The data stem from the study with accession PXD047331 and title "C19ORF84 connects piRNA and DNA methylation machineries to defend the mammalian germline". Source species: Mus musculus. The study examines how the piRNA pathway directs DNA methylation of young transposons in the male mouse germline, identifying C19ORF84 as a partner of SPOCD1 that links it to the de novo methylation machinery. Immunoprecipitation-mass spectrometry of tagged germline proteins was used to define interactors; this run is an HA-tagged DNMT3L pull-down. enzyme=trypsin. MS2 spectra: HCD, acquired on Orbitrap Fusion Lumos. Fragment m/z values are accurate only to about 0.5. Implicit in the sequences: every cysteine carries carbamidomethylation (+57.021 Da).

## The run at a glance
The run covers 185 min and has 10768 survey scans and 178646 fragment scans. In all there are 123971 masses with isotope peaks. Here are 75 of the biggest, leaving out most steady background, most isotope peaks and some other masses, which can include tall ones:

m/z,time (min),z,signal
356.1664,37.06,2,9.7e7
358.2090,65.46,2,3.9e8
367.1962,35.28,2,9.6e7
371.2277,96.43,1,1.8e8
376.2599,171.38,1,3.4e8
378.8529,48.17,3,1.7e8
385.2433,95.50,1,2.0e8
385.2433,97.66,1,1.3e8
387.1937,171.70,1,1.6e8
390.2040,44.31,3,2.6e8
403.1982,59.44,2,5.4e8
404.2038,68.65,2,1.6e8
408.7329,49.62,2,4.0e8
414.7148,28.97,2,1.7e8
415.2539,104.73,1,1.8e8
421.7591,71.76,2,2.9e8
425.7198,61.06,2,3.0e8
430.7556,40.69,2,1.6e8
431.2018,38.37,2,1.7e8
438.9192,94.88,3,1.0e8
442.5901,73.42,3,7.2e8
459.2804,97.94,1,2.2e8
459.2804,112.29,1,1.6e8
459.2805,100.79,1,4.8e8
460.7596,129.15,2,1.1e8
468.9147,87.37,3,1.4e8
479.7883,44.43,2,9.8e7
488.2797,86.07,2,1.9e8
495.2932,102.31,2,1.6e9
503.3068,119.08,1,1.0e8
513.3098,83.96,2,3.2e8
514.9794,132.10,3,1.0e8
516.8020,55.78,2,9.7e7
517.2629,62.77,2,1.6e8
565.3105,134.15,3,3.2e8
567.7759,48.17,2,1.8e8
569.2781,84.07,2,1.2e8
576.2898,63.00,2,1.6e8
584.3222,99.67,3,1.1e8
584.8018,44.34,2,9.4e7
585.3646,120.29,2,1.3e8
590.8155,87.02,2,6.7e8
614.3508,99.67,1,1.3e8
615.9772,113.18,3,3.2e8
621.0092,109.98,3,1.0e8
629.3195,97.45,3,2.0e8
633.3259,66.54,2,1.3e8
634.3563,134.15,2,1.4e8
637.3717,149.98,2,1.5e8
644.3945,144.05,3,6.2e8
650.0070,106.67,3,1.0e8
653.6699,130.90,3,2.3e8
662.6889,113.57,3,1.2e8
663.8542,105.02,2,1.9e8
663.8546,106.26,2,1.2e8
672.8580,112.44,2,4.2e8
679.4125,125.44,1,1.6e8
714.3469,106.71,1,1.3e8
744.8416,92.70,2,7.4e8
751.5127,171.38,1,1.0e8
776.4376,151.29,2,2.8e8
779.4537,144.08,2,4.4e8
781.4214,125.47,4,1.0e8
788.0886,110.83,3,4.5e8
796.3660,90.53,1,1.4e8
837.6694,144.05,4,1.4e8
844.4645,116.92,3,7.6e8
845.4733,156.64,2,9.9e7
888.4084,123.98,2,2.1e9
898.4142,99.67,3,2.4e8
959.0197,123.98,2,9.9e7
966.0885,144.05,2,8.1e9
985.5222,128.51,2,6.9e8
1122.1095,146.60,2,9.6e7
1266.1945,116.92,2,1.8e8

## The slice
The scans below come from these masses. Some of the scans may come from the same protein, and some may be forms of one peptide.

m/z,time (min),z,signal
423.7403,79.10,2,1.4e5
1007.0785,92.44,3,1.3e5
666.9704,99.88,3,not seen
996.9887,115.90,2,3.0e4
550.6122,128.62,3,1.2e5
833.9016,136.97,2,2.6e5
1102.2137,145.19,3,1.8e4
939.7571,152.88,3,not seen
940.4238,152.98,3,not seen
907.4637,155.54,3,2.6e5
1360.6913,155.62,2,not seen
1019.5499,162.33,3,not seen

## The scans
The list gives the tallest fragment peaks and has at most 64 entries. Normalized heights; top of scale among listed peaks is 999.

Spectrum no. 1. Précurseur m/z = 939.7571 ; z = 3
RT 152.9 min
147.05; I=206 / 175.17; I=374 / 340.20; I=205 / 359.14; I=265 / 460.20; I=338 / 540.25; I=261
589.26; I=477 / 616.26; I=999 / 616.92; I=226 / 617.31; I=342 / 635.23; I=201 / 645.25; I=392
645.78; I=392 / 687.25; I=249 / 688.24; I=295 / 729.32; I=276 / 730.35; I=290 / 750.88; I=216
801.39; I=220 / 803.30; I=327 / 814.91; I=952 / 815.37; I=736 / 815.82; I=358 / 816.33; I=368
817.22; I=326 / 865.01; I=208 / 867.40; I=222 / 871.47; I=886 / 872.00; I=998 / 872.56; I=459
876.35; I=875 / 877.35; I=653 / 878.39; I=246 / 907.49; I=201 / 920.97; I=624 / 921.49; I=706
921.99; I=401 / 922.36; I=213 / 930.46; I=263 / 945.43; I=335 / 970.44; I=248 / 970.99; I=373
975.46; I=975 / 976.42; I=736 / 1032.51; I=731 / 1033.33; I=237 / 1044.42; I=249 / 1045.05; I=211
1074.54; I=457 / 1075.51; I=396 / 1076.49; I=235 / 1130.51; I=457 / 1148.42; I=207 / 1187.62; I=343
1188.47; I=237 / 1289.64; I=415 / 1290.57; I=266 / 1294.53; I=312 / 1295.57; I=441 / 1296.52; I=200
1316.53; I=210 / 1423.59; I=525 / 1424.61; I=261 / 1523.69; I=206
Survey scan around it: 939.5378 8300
Matched peaks: 175.17: y1, 359.14: y3, 460.20: y4, 540.25: b5-NH3, 589.26: y5, 687.25: b6-NH3, 688.24: y6, 803.30: b7, 945.43: y8, 1032.51: y9, 1033.33: y9 isotope, 1044.42: b9-NH3, 1148.42: b10, 1294.53: y11, 1295.57: b11, 1296.52: b11 isotope, 1423.59: y12, 1424.61: y12 isotope, 1523.69: b13
Top hit: QEGNQM[Oxidation]VEESFVEDFSEQVETAIR, 99%

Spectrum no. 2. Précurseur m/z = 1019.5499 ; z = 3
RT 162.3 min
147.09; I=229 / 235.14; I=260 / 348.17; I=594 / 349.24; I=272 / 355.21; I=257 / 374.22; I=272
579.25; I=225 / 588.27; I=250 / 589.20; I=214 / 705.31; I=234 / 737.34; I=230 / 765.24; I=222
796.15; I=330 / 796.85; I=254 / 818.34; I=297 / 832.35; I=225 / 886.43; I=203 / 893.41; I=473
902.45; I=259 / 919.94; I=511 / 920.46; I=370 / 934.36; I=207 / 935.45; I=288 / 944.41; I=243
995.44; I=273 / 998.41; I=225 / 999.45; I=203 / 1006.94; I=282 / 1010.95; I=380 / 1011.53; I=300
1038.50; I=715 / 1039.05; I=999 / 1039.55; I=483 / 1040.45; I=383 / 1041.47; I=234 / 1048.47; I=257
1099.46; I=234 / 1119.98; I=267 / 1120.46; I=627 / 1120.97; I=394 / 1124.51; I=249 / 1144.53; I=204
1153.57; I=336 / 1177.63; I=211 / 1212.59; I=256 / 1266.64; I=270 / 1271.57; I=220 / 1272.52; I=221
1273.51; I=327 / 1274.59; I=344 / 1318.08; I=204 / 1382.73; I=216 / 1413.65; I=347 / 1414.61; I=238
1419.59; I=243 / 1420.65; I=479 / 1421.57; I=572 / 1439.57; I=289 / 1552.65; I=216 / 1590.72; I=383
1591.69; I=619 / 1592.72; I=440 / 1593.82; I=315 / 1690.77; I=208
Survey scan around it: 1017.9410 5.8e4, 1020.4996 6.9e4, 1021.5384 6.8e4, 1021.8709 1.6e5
Matched peaks: 705.31: b6, 796.85: y14(2+), 818.34: b7, 832.35: y15(2+), 998.41: y8, 1039.05: y19(2+), 1120.46: y20(2+), 1212.59: y22(2+), 1266.64: a11, 1271.57: b23(2+), 1382.73: y12
Top hit: LVEEYALYPDTVAPLLASILQLQHGM[Oxidation]R, 90%

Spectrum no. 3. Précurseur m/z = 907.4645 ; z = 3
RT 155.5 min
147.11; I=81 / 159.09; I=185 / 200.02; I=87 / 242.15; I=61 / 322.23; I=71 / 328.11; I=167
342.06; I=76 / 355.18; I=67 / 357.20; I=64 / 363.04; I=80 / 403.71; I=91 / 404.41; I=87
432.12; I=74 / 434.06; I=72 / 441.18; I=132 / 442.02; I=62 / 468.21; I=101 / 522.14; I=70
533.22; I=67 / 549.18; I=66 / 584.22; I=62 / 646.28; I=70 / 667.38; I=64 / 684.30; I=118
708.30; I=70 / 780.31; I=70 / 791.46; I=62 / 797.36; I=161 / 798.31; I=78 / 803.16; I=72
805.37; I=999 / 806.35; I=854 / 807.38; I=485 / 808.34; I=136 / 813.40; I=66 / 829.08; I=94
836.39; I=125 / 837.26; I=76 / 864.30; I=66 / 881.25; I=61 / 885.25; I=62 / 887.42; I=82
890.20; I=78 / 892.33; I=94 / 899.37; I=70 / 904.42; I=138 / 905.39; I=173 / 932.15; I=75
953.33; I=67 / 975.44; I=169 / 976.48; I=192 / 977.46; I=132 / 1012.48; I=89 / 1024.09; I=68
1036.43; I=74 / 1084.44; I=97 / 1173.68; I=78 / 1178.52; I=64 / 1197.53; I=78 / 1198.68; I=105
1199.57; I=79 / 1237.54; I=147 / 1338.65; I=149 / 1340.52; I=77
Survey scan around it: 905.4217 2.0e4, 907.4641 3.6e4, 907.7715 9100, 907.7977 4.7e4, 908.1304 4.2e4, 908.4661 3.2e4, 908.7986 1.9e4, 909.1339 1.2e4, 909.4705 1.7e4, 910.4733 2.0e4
Matched peaks: 159.09: imm(W), 200.02: b2, 322.23: y2, 328.11: b3, 434.06: y3-NH3, 441.18: b4, 522.14: y4, 684.30: b6, 708.30: y6, 780.31: b7-NH3, 797.36: b7, 798.31: b7 isotope, 805.37: y7, 887.42: y8-NH3, 904.42: y8, 975.44: y9, 1084.44: b10
Top hit: AQQLQDISSLLWTNM[Oxidation]AVPSVAEFR, 99%

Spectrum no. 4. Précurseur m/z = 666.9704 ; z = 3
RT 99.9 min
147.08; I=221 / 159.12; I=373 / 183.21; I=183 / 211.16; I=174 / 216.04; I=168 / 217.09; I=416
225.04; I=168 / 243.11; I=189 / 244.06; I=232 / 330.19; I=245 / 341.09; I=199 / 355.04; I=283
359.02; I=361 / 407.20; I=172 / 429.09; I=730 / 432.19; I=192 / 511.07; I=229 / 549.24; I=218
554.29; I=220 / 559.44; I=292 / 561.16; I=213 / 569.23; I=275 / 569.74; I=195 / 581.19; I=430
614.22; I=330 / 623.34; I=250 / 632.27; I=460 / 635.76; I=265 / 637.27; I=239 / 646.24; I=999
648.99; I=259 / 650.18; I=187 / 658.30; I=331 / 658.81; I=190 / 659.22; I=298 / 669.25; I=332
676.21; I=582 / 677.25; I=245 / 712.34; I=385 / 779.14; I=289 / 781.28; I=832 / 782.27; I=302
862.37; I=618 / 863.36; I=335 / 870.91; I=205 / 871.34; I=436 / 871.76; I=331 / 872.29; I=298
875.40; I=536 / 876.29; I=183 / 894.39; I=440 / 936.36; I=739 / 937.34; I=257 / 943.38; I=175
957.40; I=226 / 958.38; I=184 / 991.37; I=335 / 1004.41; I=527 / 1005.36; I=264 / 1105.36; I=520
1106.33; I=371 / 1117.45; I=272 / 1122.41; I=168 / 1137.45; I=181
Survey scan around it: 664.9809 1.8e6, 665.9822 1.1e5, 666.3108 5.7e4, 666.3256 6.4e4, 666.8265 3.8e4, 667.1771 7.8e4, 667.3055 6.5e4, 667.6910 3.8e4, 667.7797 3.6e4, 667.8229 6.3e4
Matched peaks: 159.12: imm(W), 432.19: y3, 561.16: y4, 569.23: b9(2+), 676.21: y5, 677.25: y5 isotope, 781.28: b6, 782.27: b6 isotope, 862.37: y6, 863.36: y6 isotope, 894.39: b7, 991.37: y7, 1105.36: y8, 1106.33: y8 isotope, 1137.45: b9
Top hit: HLCQEIINEWDEQER, 99%

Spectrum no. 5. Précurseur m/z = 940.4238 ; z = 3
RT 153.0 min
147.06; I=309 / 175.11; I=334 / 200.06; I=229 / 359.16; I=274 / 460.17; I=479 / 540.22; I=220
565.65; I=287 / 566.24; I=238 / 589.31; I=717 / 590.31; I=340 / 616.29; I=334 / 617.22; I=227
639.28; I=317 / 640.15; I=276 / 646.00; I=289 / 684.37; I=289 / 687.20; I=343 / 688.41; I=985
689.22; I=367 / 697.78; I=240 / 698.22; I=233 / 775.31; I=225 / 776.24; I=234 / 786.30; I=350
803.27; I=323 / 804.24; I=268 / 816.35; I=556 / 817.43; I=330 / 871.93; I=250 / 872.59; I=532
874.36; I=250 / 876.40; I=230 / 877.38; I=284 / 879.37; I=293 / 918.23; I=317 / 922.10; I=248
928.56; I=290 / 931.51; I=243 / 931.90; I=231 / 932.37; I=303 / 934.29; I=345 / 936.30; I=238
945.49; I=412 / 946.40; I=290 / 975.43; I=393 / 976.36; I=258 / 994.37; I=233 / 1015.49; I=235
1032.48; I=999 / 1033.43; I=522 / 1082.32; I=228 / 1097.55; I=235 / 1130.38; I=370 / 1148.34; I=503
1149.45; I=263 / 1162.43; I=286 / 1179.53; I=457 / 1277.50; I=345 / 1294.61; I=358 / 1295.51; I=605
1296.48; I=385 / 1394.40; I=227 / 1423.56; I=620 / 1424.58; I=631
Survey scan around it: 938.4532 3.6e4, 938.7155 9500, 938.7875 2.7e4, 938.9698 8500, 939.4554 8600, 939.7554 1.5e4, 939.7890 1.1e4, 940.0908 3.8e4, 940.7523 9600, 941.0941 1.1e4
Matched peaks: 175.11: y1, 359.16: y3, 460.17: y4, 540.22: b5-NH3, 589.31: y5, 590.31: y5 isotope, 687.20: b6-NH3, 688.41: y6, 689.22: y6 isotope, 697.78: b12(2+), 775.31: a7, 786.30: b7-NH3, 803.27: b7, 816.35: y7, 817.43: y7 isotope, 879.37: y15(2+), 932.37: b8, 945.49: y8, 946.40: y8 isotope, 1015.49: y9-NH3, 1032.48: y9, 1033.43: y9 isotope, 1130.38: b10-H2O, 1148.34: b10, 1149.45: b10 isotope, 1179.53: y10, 1277.50: b11-H2O, 1294.61: y11, 1295.51: b11, 1296.48: b11 isotope, 1423.56: y12, 1424.58: y12 isotope
Top hit: QEGNQM[Oxidation]VEESFVEDFSEQVETAIR via the M+2 peak, 99%

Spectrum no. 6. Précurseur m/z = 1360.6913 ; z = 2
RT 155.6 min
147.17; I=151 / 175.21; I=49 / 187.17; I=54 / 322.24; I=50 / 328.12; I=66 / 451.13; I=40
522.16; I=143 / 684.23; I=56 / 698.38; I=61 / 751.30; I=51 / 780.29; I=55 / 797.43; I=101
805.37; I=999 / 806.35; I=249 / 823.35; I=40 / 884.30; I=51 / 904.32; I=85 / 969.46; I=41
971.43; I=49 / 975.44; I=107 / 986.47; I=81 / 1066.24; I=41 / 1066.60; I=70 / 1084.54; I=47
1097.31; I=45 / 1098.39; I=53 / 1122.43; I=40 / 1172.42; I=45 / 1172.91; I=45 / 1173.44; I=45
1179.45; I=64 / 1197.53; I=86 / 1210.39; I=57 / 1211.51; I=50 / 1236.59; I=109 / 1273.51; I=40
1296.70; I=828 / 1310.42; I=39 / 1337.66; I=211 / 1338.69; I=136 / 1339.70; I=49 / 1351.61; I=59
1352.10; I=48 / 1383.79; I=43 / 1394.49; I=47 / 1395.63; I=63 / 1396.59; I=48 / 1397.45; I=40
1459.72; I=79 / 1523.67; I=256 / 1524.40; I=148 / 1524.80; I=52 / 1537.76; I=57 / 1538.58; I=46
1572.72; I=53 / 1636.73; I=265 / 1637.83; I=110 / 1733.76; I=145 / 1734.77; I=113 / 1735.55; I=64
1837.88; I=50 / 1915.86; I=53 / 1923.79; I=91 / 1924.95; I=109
The same neutral mass as scan 3, at another charge and at about the same time. Shared peaks include that scan's b6, b7, b10, y2, y4, y7, y8 and y9.
Matched peaks: 175.21: y1, 322.24: y2, 328.12: b3, 451.13: y3, 522.16: y4, 684.23: b6, 780.29: b7-NH3, 797.43: b7, 805.37: y7, 806.35: y7 isotope, 884.30: b8, 904.32: y8, 971.43: b9, 975.44: y9, 1066.60: b10-H2O, 1084.54: b10, 1122.43: y10, 1179.45: b11-H2O, 1197.53: b11, 1236.59: y11, 1337.66: y12, 1338.69: y12 isotope, 1351.61: precursor-H2O(2+), 1383.79: b12, 1523.67: y13, 1636.73: y14, 1637.83: y14 isotope, 1915.86: b17, 1923.79: y17, 1924.95: y17 isotope
Top hit: AQQLQDISSLLWTNM[Oxidation]AVPSVAEFR, 99%

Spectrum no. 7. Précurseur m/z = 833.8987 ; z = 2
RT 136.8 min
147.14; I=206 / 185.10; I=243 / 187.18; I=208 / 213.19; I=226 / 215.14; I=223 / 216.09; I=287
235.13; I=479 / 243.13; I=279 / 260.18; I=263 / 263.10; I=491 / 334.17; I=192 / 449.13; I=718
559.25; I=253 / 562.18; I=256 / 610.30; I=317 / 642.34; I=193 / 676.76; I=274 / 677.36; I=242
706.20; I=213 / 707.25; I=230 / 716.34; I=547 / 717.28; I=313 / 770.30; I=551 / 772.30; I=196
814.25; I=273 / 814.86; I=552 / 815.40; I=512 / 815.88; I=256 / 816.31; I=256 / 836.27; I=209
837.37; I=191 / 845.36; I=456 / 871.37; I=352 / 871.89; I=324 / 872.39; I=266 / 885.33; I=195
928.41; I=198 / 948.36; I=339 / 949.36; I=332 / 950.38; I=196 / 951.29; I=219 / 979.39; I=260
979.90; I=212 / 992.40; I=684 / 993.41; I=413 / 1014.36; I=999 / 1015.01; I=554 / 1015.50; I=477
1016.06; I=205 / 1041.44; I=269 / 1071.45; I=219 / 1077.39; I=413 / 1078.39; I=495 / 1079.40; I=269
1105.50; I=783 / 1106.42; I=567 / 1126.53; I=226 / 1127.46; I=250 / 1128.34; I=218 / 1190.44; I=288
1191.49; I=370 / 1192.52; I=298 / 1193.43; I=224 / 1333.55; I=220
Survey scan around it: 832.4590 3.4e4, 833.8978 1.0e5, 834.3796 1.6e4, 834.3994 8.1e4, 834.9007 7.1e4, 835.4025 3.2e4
Matched peaks: 147.14: y1, 235.13: a2, 263.10: b2, 334.17: b3, 449.13: b4, 562.18: b5, 610.30: y10(2+), 716.34: y6, 717.28: y6 isotope, 845.36: y7, 951.29: b8, 992.40: y8, 993.41: y8 isotope, 1105.50: y9, 1106.42: y9 isotope, 1333.55: y11
Top hit: DFADILM[Oxidation]EPTLEEK, 99%

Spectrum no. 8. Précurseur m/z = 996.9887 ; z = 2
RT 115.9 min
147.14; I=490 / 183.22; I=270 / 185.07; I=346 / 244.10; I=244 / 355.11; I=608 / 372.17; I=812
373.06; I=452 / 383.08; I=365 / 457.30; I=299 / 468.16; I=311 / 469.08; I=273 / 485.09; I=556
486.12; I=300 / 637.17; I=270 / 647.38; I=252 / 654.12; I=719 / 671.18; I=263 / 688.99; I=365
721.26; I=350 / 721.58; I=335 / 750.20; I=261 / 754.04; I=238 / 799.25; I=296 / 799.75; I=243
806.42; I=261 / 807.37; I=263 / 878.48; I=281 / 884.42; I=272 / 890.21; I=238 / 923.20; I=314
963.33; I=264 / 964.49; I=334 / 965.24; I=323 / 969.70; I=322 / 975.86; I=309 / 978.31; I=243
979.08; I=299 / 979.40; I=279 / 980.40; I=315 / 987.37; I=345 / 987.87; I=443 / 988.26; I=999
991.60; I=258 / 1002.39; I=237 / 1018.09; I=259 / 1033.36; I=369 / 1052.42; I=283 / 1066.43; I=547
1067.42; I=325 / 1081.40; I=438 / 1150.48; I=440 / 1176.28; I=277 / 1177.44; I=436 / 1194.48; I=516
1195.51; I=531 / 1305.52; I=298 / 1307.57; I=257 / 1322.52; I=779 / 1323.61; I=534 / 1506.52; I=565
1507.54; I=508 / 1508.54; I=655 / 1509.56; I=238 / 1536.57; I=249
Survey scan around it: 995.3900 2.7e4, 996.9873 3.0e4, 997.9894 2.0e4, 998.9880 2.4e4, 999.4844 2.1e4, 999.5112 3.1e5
Matched peaks: 147.14: y1, 244.10: b2, 355.11: b3-NH3, 372.17: b3, 468.16: b4-NH3, 485.09: b4, 637.17: y5, 654.12: b5-NH3, 671.18: b5, 750.20: y6, 799.25: b6, 807.37: y7, 878.48: y8, 979.40: y9, 988.26: precursor-H2O(2+), 1066.43: y10, 1067.42: y10 isotope, 1194.48: y11, 1305.52: y12-NH3, 1322.52: y12, 1323.61: y12 isotope, 1508.54: y13, 1509.56: y13 isotope
Top hit: QDQLWQQSTAGLTEM[Oxidation]LK, 99%

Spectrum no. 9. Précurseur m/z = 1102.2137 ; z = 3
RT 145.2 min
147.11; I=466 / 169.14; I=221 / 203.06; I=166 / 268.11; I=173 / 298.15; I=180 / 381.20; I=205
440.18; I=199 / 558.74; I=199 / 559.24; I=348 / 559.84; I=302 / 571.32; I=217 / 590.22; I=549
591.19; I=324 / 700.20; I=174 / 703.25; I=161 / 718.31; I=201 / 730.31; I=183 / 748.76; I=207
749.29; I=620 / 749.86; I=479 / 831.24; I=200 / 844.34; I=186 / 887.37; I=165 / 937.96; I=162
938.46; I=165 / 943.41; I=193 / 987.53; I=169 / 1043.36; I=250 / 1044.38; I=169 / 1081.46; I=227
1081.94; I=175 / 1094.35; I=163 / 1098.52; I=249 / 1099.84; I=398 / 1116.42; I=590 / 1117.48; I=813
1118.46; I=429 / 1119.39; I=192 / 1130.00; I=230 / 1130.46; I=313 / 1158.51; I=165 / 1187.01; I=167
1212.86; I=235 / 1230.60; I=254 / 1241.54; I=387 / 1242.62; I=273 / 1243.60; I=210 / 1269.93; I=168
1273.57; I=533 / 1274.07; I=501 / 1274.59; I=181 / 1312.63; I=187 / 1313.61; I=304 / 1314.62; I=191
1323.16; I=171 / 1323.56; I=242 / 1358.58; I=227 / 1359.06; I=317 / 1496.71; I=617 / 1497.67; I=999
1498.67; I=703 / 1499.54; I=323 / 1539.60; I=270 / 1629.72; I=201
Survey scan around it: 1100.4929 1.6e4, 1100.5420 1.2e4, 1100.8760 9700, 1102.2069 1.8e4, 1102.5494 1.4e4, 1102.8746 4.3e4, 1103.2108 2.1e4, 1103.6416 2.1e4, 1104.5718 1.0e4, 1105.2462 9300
Matched peaks: 203.06: a2, 558.74: y10(2+), 571.32: b6, 590.22: y5, 700.20: b7-H2O or y13(2+), 703.25: y6, 718.31: b7, 748.76: y14(2+), 831.24: y7, 1043.36: b10, 1044.38: b10 isotope, 1098.52: y10-H2O, 1116.42: y10, 1312.63: y12, 1358.58: b26(2+) or y25-H2O(2+), 1496.71: y14
Top hit: ETIAGVM[Oxidation]PDLLSSDLSYPSPVPTSQLPSACR, 90%

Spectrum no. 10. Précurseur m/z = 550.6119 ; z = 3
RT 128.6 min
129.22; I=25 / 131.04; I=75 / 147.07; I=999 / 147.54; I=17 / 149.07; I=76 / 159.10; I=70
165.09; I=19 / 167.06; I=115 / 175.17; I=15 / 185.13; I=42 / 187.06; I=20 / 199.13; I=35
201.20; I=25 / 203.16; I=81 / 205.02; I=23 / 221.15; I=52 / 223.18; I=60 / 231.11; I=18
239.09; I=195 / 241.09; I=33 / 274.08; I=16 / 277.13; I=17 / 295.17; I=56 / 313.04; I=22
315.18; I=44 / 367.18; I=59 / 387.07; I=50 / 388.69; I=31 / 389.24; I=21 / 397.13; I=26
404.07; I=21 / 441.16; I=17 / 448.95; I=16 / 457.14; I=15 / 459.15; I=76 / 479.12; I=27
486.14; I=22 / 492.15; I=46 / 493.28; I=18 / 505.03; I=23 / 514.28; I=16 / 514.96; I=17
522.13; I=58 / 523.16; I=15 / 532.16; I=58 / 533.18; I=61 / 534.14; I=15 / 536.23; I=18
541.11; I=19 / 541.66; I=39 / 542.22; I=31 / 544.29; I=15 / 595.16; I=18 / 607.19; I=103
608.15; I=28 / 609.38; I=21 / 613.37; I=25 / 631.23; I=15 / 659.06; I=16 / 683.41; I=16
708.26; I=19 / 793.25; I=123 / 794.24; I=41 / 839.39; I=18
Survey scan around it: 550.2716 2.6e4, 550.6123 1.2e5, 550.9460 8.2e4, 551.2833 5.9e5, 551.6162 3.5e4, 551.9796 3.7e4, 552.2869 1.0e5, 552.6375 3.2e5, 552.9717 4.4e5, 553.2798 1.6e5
Matched peaks: 147.07: y1, 159.10: imm(W), 199.13: a2, 492.15: y4, 493.28: y4 isotope, 607.19: y5, 608.15: y5 isotope, 793.25: y6, 794.24: y6 isotope
Top hit: LLTEISSLWDGCQK, 90%

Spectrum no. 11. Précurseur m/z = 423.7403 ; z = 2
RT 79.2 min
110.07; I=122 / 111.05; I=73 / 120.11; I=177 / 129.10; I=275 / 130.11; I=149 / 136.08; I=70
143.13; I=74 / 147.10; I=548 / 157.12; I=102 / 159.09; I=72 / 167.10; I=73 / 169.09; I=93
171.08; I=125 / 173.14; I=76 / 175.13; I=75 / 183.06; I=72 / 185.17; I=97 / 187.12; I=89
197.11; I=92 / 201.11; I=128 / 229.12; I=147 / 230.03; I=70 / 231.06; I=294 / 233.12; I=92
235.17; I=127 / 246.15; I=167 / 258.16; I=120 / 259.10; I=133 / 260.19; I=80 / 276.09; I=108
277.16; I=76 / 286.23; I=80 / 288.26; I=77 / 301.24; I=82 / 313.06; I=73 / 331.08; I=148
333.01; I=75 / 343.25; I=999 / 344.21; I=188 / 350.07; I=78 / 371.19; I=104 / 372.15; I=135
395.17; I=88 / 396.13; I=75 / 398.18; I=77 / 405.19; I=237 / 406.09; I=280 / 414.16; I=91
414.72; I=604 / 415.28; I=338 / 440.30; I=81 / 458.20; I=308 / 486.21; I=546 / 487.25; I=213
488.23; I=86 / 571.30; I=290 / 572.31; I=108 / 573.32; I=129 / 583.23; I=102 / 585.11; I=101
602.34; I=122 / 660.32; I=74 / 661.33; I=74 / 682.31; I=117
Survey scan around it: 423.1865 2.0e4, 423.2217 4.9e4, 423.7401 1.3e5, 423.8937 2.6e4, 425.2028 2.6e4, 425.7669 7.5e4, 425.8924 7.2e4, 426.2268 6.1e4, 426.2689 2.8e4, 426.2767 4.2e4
Matched peaks: 120.11: imm(F), 129.10: y1-H2O, 147.10: y1, 229.12: y2-NH3, 246.15: y2, 258.16: b2-H2O, 259.10: b2-NH3, 276.09: b2, 286.23: y5(2+), 343.25: y3, 371.19: b3-H2O, 372.15: b3-NH3, 414.72: precursor-H2O(2+), 458.20: y4, 486.21: b4-H2O, 487.25: b4-H2O isotope, 571.30: y5, 572.31: y5 isotope, 583.23: b5-H2O, 682.31: b6-H2O
Top hit: QFLDPVK, 98%

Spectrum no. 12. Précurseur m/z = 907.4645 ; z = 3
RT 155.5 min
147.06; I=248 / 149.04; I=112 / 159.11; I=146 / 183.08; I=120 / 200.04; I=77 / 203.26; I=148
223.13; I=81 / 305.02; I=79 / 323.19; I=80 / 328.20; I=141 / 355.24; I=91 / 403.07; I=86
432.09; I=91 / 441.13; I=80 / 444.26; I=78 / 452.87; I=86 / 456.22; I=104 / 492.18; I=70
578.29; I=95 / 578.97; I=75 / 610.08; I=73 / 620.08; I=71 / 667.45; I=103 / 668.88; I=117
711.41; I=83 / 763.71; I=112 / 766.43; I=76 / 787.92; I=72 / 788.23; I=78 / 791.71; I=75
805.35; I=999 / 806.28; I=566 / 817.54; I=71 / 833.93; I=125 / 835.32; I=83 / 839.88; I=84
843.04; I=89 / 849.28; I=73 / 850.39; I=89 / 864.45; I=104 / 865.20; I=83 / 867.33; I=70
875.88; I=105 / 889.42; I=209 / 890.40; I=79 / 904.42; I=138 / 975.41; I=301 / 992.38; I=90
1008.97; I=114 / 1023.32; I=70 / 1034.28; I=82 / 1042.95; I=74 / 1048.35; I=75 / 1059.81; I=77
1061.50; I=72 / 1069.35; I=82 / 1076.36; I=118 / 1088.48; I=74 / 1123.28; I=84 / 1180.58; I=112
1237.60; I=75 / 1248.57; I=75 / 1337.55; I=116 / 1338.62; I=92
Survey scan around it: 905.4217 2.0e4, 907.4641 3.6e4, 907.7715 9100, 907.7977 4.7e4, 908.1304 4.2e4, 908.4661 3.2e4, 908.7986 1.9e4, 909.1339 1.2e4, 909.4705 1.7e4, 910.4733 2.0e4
The same precursor as scan 3 and at about the same time. The peaks in common include scan 3's b2, b3, b4, y7, y8 and y9.
Matched peaks: 159.11: imm(W), 183.08: b2-NH3, 200.04: b2, 305.02: y2-NH3, 328.20: b3, 403.07: y7(2+), 441.13: b4, 452.87: y8(2+), 805.35: y7, 806.28: y7 isotope, 864.45: b15-H2O(2+), 867.33: b8-NH3, 875.88: y15(2+), 904.42: y8, 975.41: y9, 1076.36: y19(2+), 1180.58: b11-NH3, 1337.55: y12, 1338.62: y12 isotope
Top hit: AQQLQDISSLLWTNM[Oxidation]AVPSVAEFR, 90%

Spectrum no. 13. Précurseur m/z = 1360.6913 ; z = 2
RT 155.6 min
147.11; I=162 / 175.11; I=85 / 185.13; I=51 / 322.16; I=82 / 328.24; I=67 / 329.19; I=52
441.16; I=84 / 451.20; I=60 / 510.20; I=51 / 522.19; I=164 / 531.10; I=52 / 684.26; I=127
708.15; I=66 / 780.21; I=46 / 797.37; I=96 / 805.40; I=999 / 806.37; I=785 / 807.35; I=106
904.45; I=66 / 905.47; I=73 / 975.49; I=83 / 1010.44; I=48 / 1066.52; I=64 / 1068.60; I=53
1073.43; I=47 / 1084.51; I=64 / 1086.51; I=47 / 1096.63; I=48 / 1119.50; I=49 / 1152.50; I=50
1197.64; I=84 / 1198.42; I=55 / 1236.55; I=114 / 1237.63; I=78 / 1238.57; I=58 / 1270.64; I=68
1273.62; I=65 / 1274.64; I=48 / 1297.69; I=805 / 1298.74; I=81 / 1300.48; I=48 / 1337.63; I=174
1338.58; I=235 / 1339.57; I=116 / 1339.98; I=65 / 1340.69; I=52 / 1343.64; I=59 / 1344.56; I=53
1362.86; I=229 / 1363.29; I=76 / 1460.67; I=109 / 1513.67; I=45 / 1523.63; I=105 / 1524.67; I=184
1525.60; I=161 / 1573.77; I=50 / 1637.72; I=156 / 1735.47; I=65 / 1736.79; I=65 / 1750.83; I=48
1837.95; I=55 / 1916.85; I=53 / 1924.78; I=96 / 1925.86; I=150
The same precursor as scan 6 and at about the same time. Recurring here: scan 6's y3, y4, y7, y8, y9, y11, y12 and y13.
Matched peaks: 175.11: y1, 322.16: y2, 328.24: b3, 441.16: b4, 451.20: y3, 522.19: y4, 684.26: b6, 780.21: b7-NH3, 797.37: b7, 805.40: y7, 904.45: y8, 975.49: y9, 1066.52: b10-H2O, 1084.51: b10, 1197.64: b11, 1236.55: y11, 1237.63: y11 isotope, 1337.63: y12, 1523.63: y13
Top hit: AQQLQDISSLLWTNM[Oxidation]AVPSVAEFR, 99%

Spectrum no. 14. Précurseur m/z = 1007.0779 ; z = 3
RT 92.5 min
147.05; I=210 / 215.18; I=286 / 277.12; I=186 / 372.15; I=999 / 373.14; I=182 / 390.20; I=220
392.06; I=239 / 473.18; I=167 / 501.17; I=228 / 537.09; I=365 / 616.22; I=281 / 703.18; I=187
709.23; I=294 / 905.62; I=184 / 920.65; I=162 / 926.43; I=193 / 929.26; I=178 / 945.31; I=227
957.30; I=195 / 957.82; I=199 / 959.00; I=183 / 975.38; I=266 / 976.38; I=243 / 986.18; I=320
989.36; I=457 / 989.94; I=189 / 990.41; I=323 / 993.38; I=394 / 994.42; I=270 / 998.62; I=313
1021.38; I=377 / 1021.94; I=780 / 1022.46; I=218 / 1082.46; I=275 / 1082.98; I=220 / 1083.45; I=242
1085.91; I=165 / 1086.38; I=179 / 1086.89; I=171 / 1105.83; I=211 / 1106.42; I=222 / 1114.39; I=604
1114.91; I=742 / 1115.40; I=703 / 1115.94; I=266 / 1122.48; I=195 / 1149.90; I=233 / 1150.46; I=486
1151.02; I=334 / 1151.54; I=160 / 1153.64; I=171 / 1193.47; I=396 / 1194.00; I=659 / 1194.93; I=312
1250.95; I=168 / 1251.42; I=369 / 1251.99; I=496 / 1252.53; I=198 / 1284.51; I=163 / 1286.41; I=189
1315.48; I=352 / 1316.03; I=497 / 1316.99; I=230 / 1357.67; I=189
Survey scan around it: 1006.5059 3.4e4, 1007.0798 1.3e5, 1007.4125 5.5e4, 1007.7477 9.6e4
Matched peaks: 147.05: y1, 215.18: a2, 277.12: y2-NH3, 372.15: b3-H2O, 373.14: b3-H2O isotope, 390.20: b3, 501.17: b4-H2O, 537.09: y5, 616.22: b5-H2O, 703.18: b6-H2O, 709.23: y7, 926.43: y27(3+), 957.82: y18(2+), 975.38: y11-H2O, 993.38: y11, 994.42: y11 isotope, 1021.38: y20(2+), 1086.38: y21(2+), 1106.42: b11, 1114.91: y22(2+), 1122.48: y12, 1150.46: y23(2+), 1193.47: y24(2+), 1251.42: y25(2+), 1316.03: y26(2+)
Top hit: ELM[Oxidation]EDSAGEGATQFHDYEGGGIGDGEGM[Oxidation]K, 90%

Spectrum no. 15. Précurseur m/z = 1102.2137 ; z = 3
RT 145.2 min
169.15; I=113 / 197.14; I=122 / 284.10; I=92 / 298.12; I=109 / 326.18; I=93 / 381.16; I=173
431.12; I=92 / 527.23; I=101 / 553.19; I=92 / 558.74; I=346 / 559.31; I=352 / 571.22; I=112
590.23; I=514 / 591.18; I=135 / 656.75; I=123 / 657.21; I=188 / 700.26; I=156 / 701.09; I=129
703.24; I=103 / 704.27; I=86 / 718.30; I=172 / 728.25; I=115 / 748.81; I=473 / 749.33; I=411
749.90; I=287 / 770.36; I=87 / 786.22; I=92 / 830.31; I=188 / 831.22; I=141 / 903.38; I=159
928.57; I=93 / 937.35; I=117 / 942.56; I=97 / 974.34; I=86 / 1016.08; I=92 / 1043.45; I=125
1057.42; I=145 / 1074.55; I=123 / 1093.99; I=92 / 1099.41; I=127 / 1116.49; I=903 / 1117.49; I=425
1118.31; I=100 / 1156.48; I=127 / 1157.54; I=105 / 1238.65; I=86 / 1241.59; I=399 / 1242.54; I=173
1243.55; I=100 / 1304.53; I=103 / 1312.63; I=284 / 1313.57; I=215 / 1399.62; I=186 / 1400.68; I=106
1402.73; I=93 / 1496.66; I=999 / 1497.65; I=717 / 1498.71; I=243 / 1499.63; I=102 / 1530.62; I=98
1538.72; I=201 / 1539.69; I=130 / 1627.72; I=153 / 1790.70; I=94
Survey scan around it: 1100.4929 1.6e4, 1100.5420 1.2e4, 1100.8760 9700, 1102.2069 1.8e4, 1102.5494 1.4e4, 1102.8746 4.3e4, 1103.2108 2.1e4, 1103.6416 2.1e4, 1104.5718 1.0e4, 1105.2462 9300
The same precursor as scan 9 and at about the same time. Recurring here: scan 9's b10, y5, y6, y10, y10(2+), y12, y14 and y14(2+).
Matched peaks: 326.18: b3-H2O, 553.19: b6-H2O, 558.74: y10(2+), 571.22: b6, 590.23: y5, 591.18: y5 isotope, 656.75: y12(2+), 700.26: b7-H2O or y13(2+), 703.24: y6, 718.30: b7, 748.81: y14(2+), 830.31: y15(2+), 1043.45: b10, 1099.41: y10-NH3, 1116.49: y10, 1117.49: y10 isotope, 1156.48: b11, 1157.54: b11 isotope, 1312.63: y12, 1313.57: y12 isotope, 1399.62: y13, 1400.68: y13 isotope, 1496.66: y14, 1497.65: y14 isotope, 1627.72: b16-H2O
Top hit: ETIAGVM[Oxidation]PDLLSSDLSYPSPVPTSQLPSACR, 90%

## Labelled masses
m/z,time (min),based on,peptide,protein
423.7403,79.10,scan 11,QFLDPVK,Mdn1
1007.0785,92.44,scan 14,ELM[Oxidation]EDSAGEGATQFHDYEGGGIGDGEGM[Oxidation]K,Mdn1
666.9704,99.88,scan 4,HLCQEIINEWDEQER,Mdn1
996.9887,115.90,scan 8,QDQLWQQSTAGLTEM[Oxidation]LK,Mdn1
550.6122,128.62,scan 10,LLTEISSLWDGCQK,Mdn1
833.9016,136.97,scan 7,DFADILM[Oxidation]EPTLEEK,Mdn1
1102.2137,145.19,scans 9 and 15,ETIAGVM[Oxidation]PDLLSSDLSYPSPVPTSQLPSACR,Mdn1
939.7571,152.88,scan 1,QEGNQM[Oxidation]VEESFVEDFSEQVETAIR,Mdn1
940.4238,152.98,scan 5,QEGNQM[Oxidation]VEESFVEDFSEQVETAIR via the M+2 peak,Mdn1
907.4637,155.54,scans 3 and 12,AQQLQDISSLLWTNM[Oxidation]AVPSVAEFR,Mdn1
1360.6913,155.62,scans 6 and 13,AQQLQDISSLLWTNM[Oxidation]AVPSVAEFR,Mdn1
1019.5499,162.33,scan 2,LVEEYALYPDTVAPLLASILQLQHGM[Oxidation]R,Mdn1

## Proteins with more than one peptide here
- Scans 1, 2, 3, 4, 5, 6, 7, 8, 9, 10, 11, 12, 13, 14 and 15: 10 peptides of Midasin (Mdn1, A2ANY6). These scans cover residues 3097-3120, 3378-3404, 3517-3531, 3575-3588, 3913-3919, 4172-4185, 4332-4362, 4366-4382, 4480-4503 and 4655-4683 of its 5589 residues.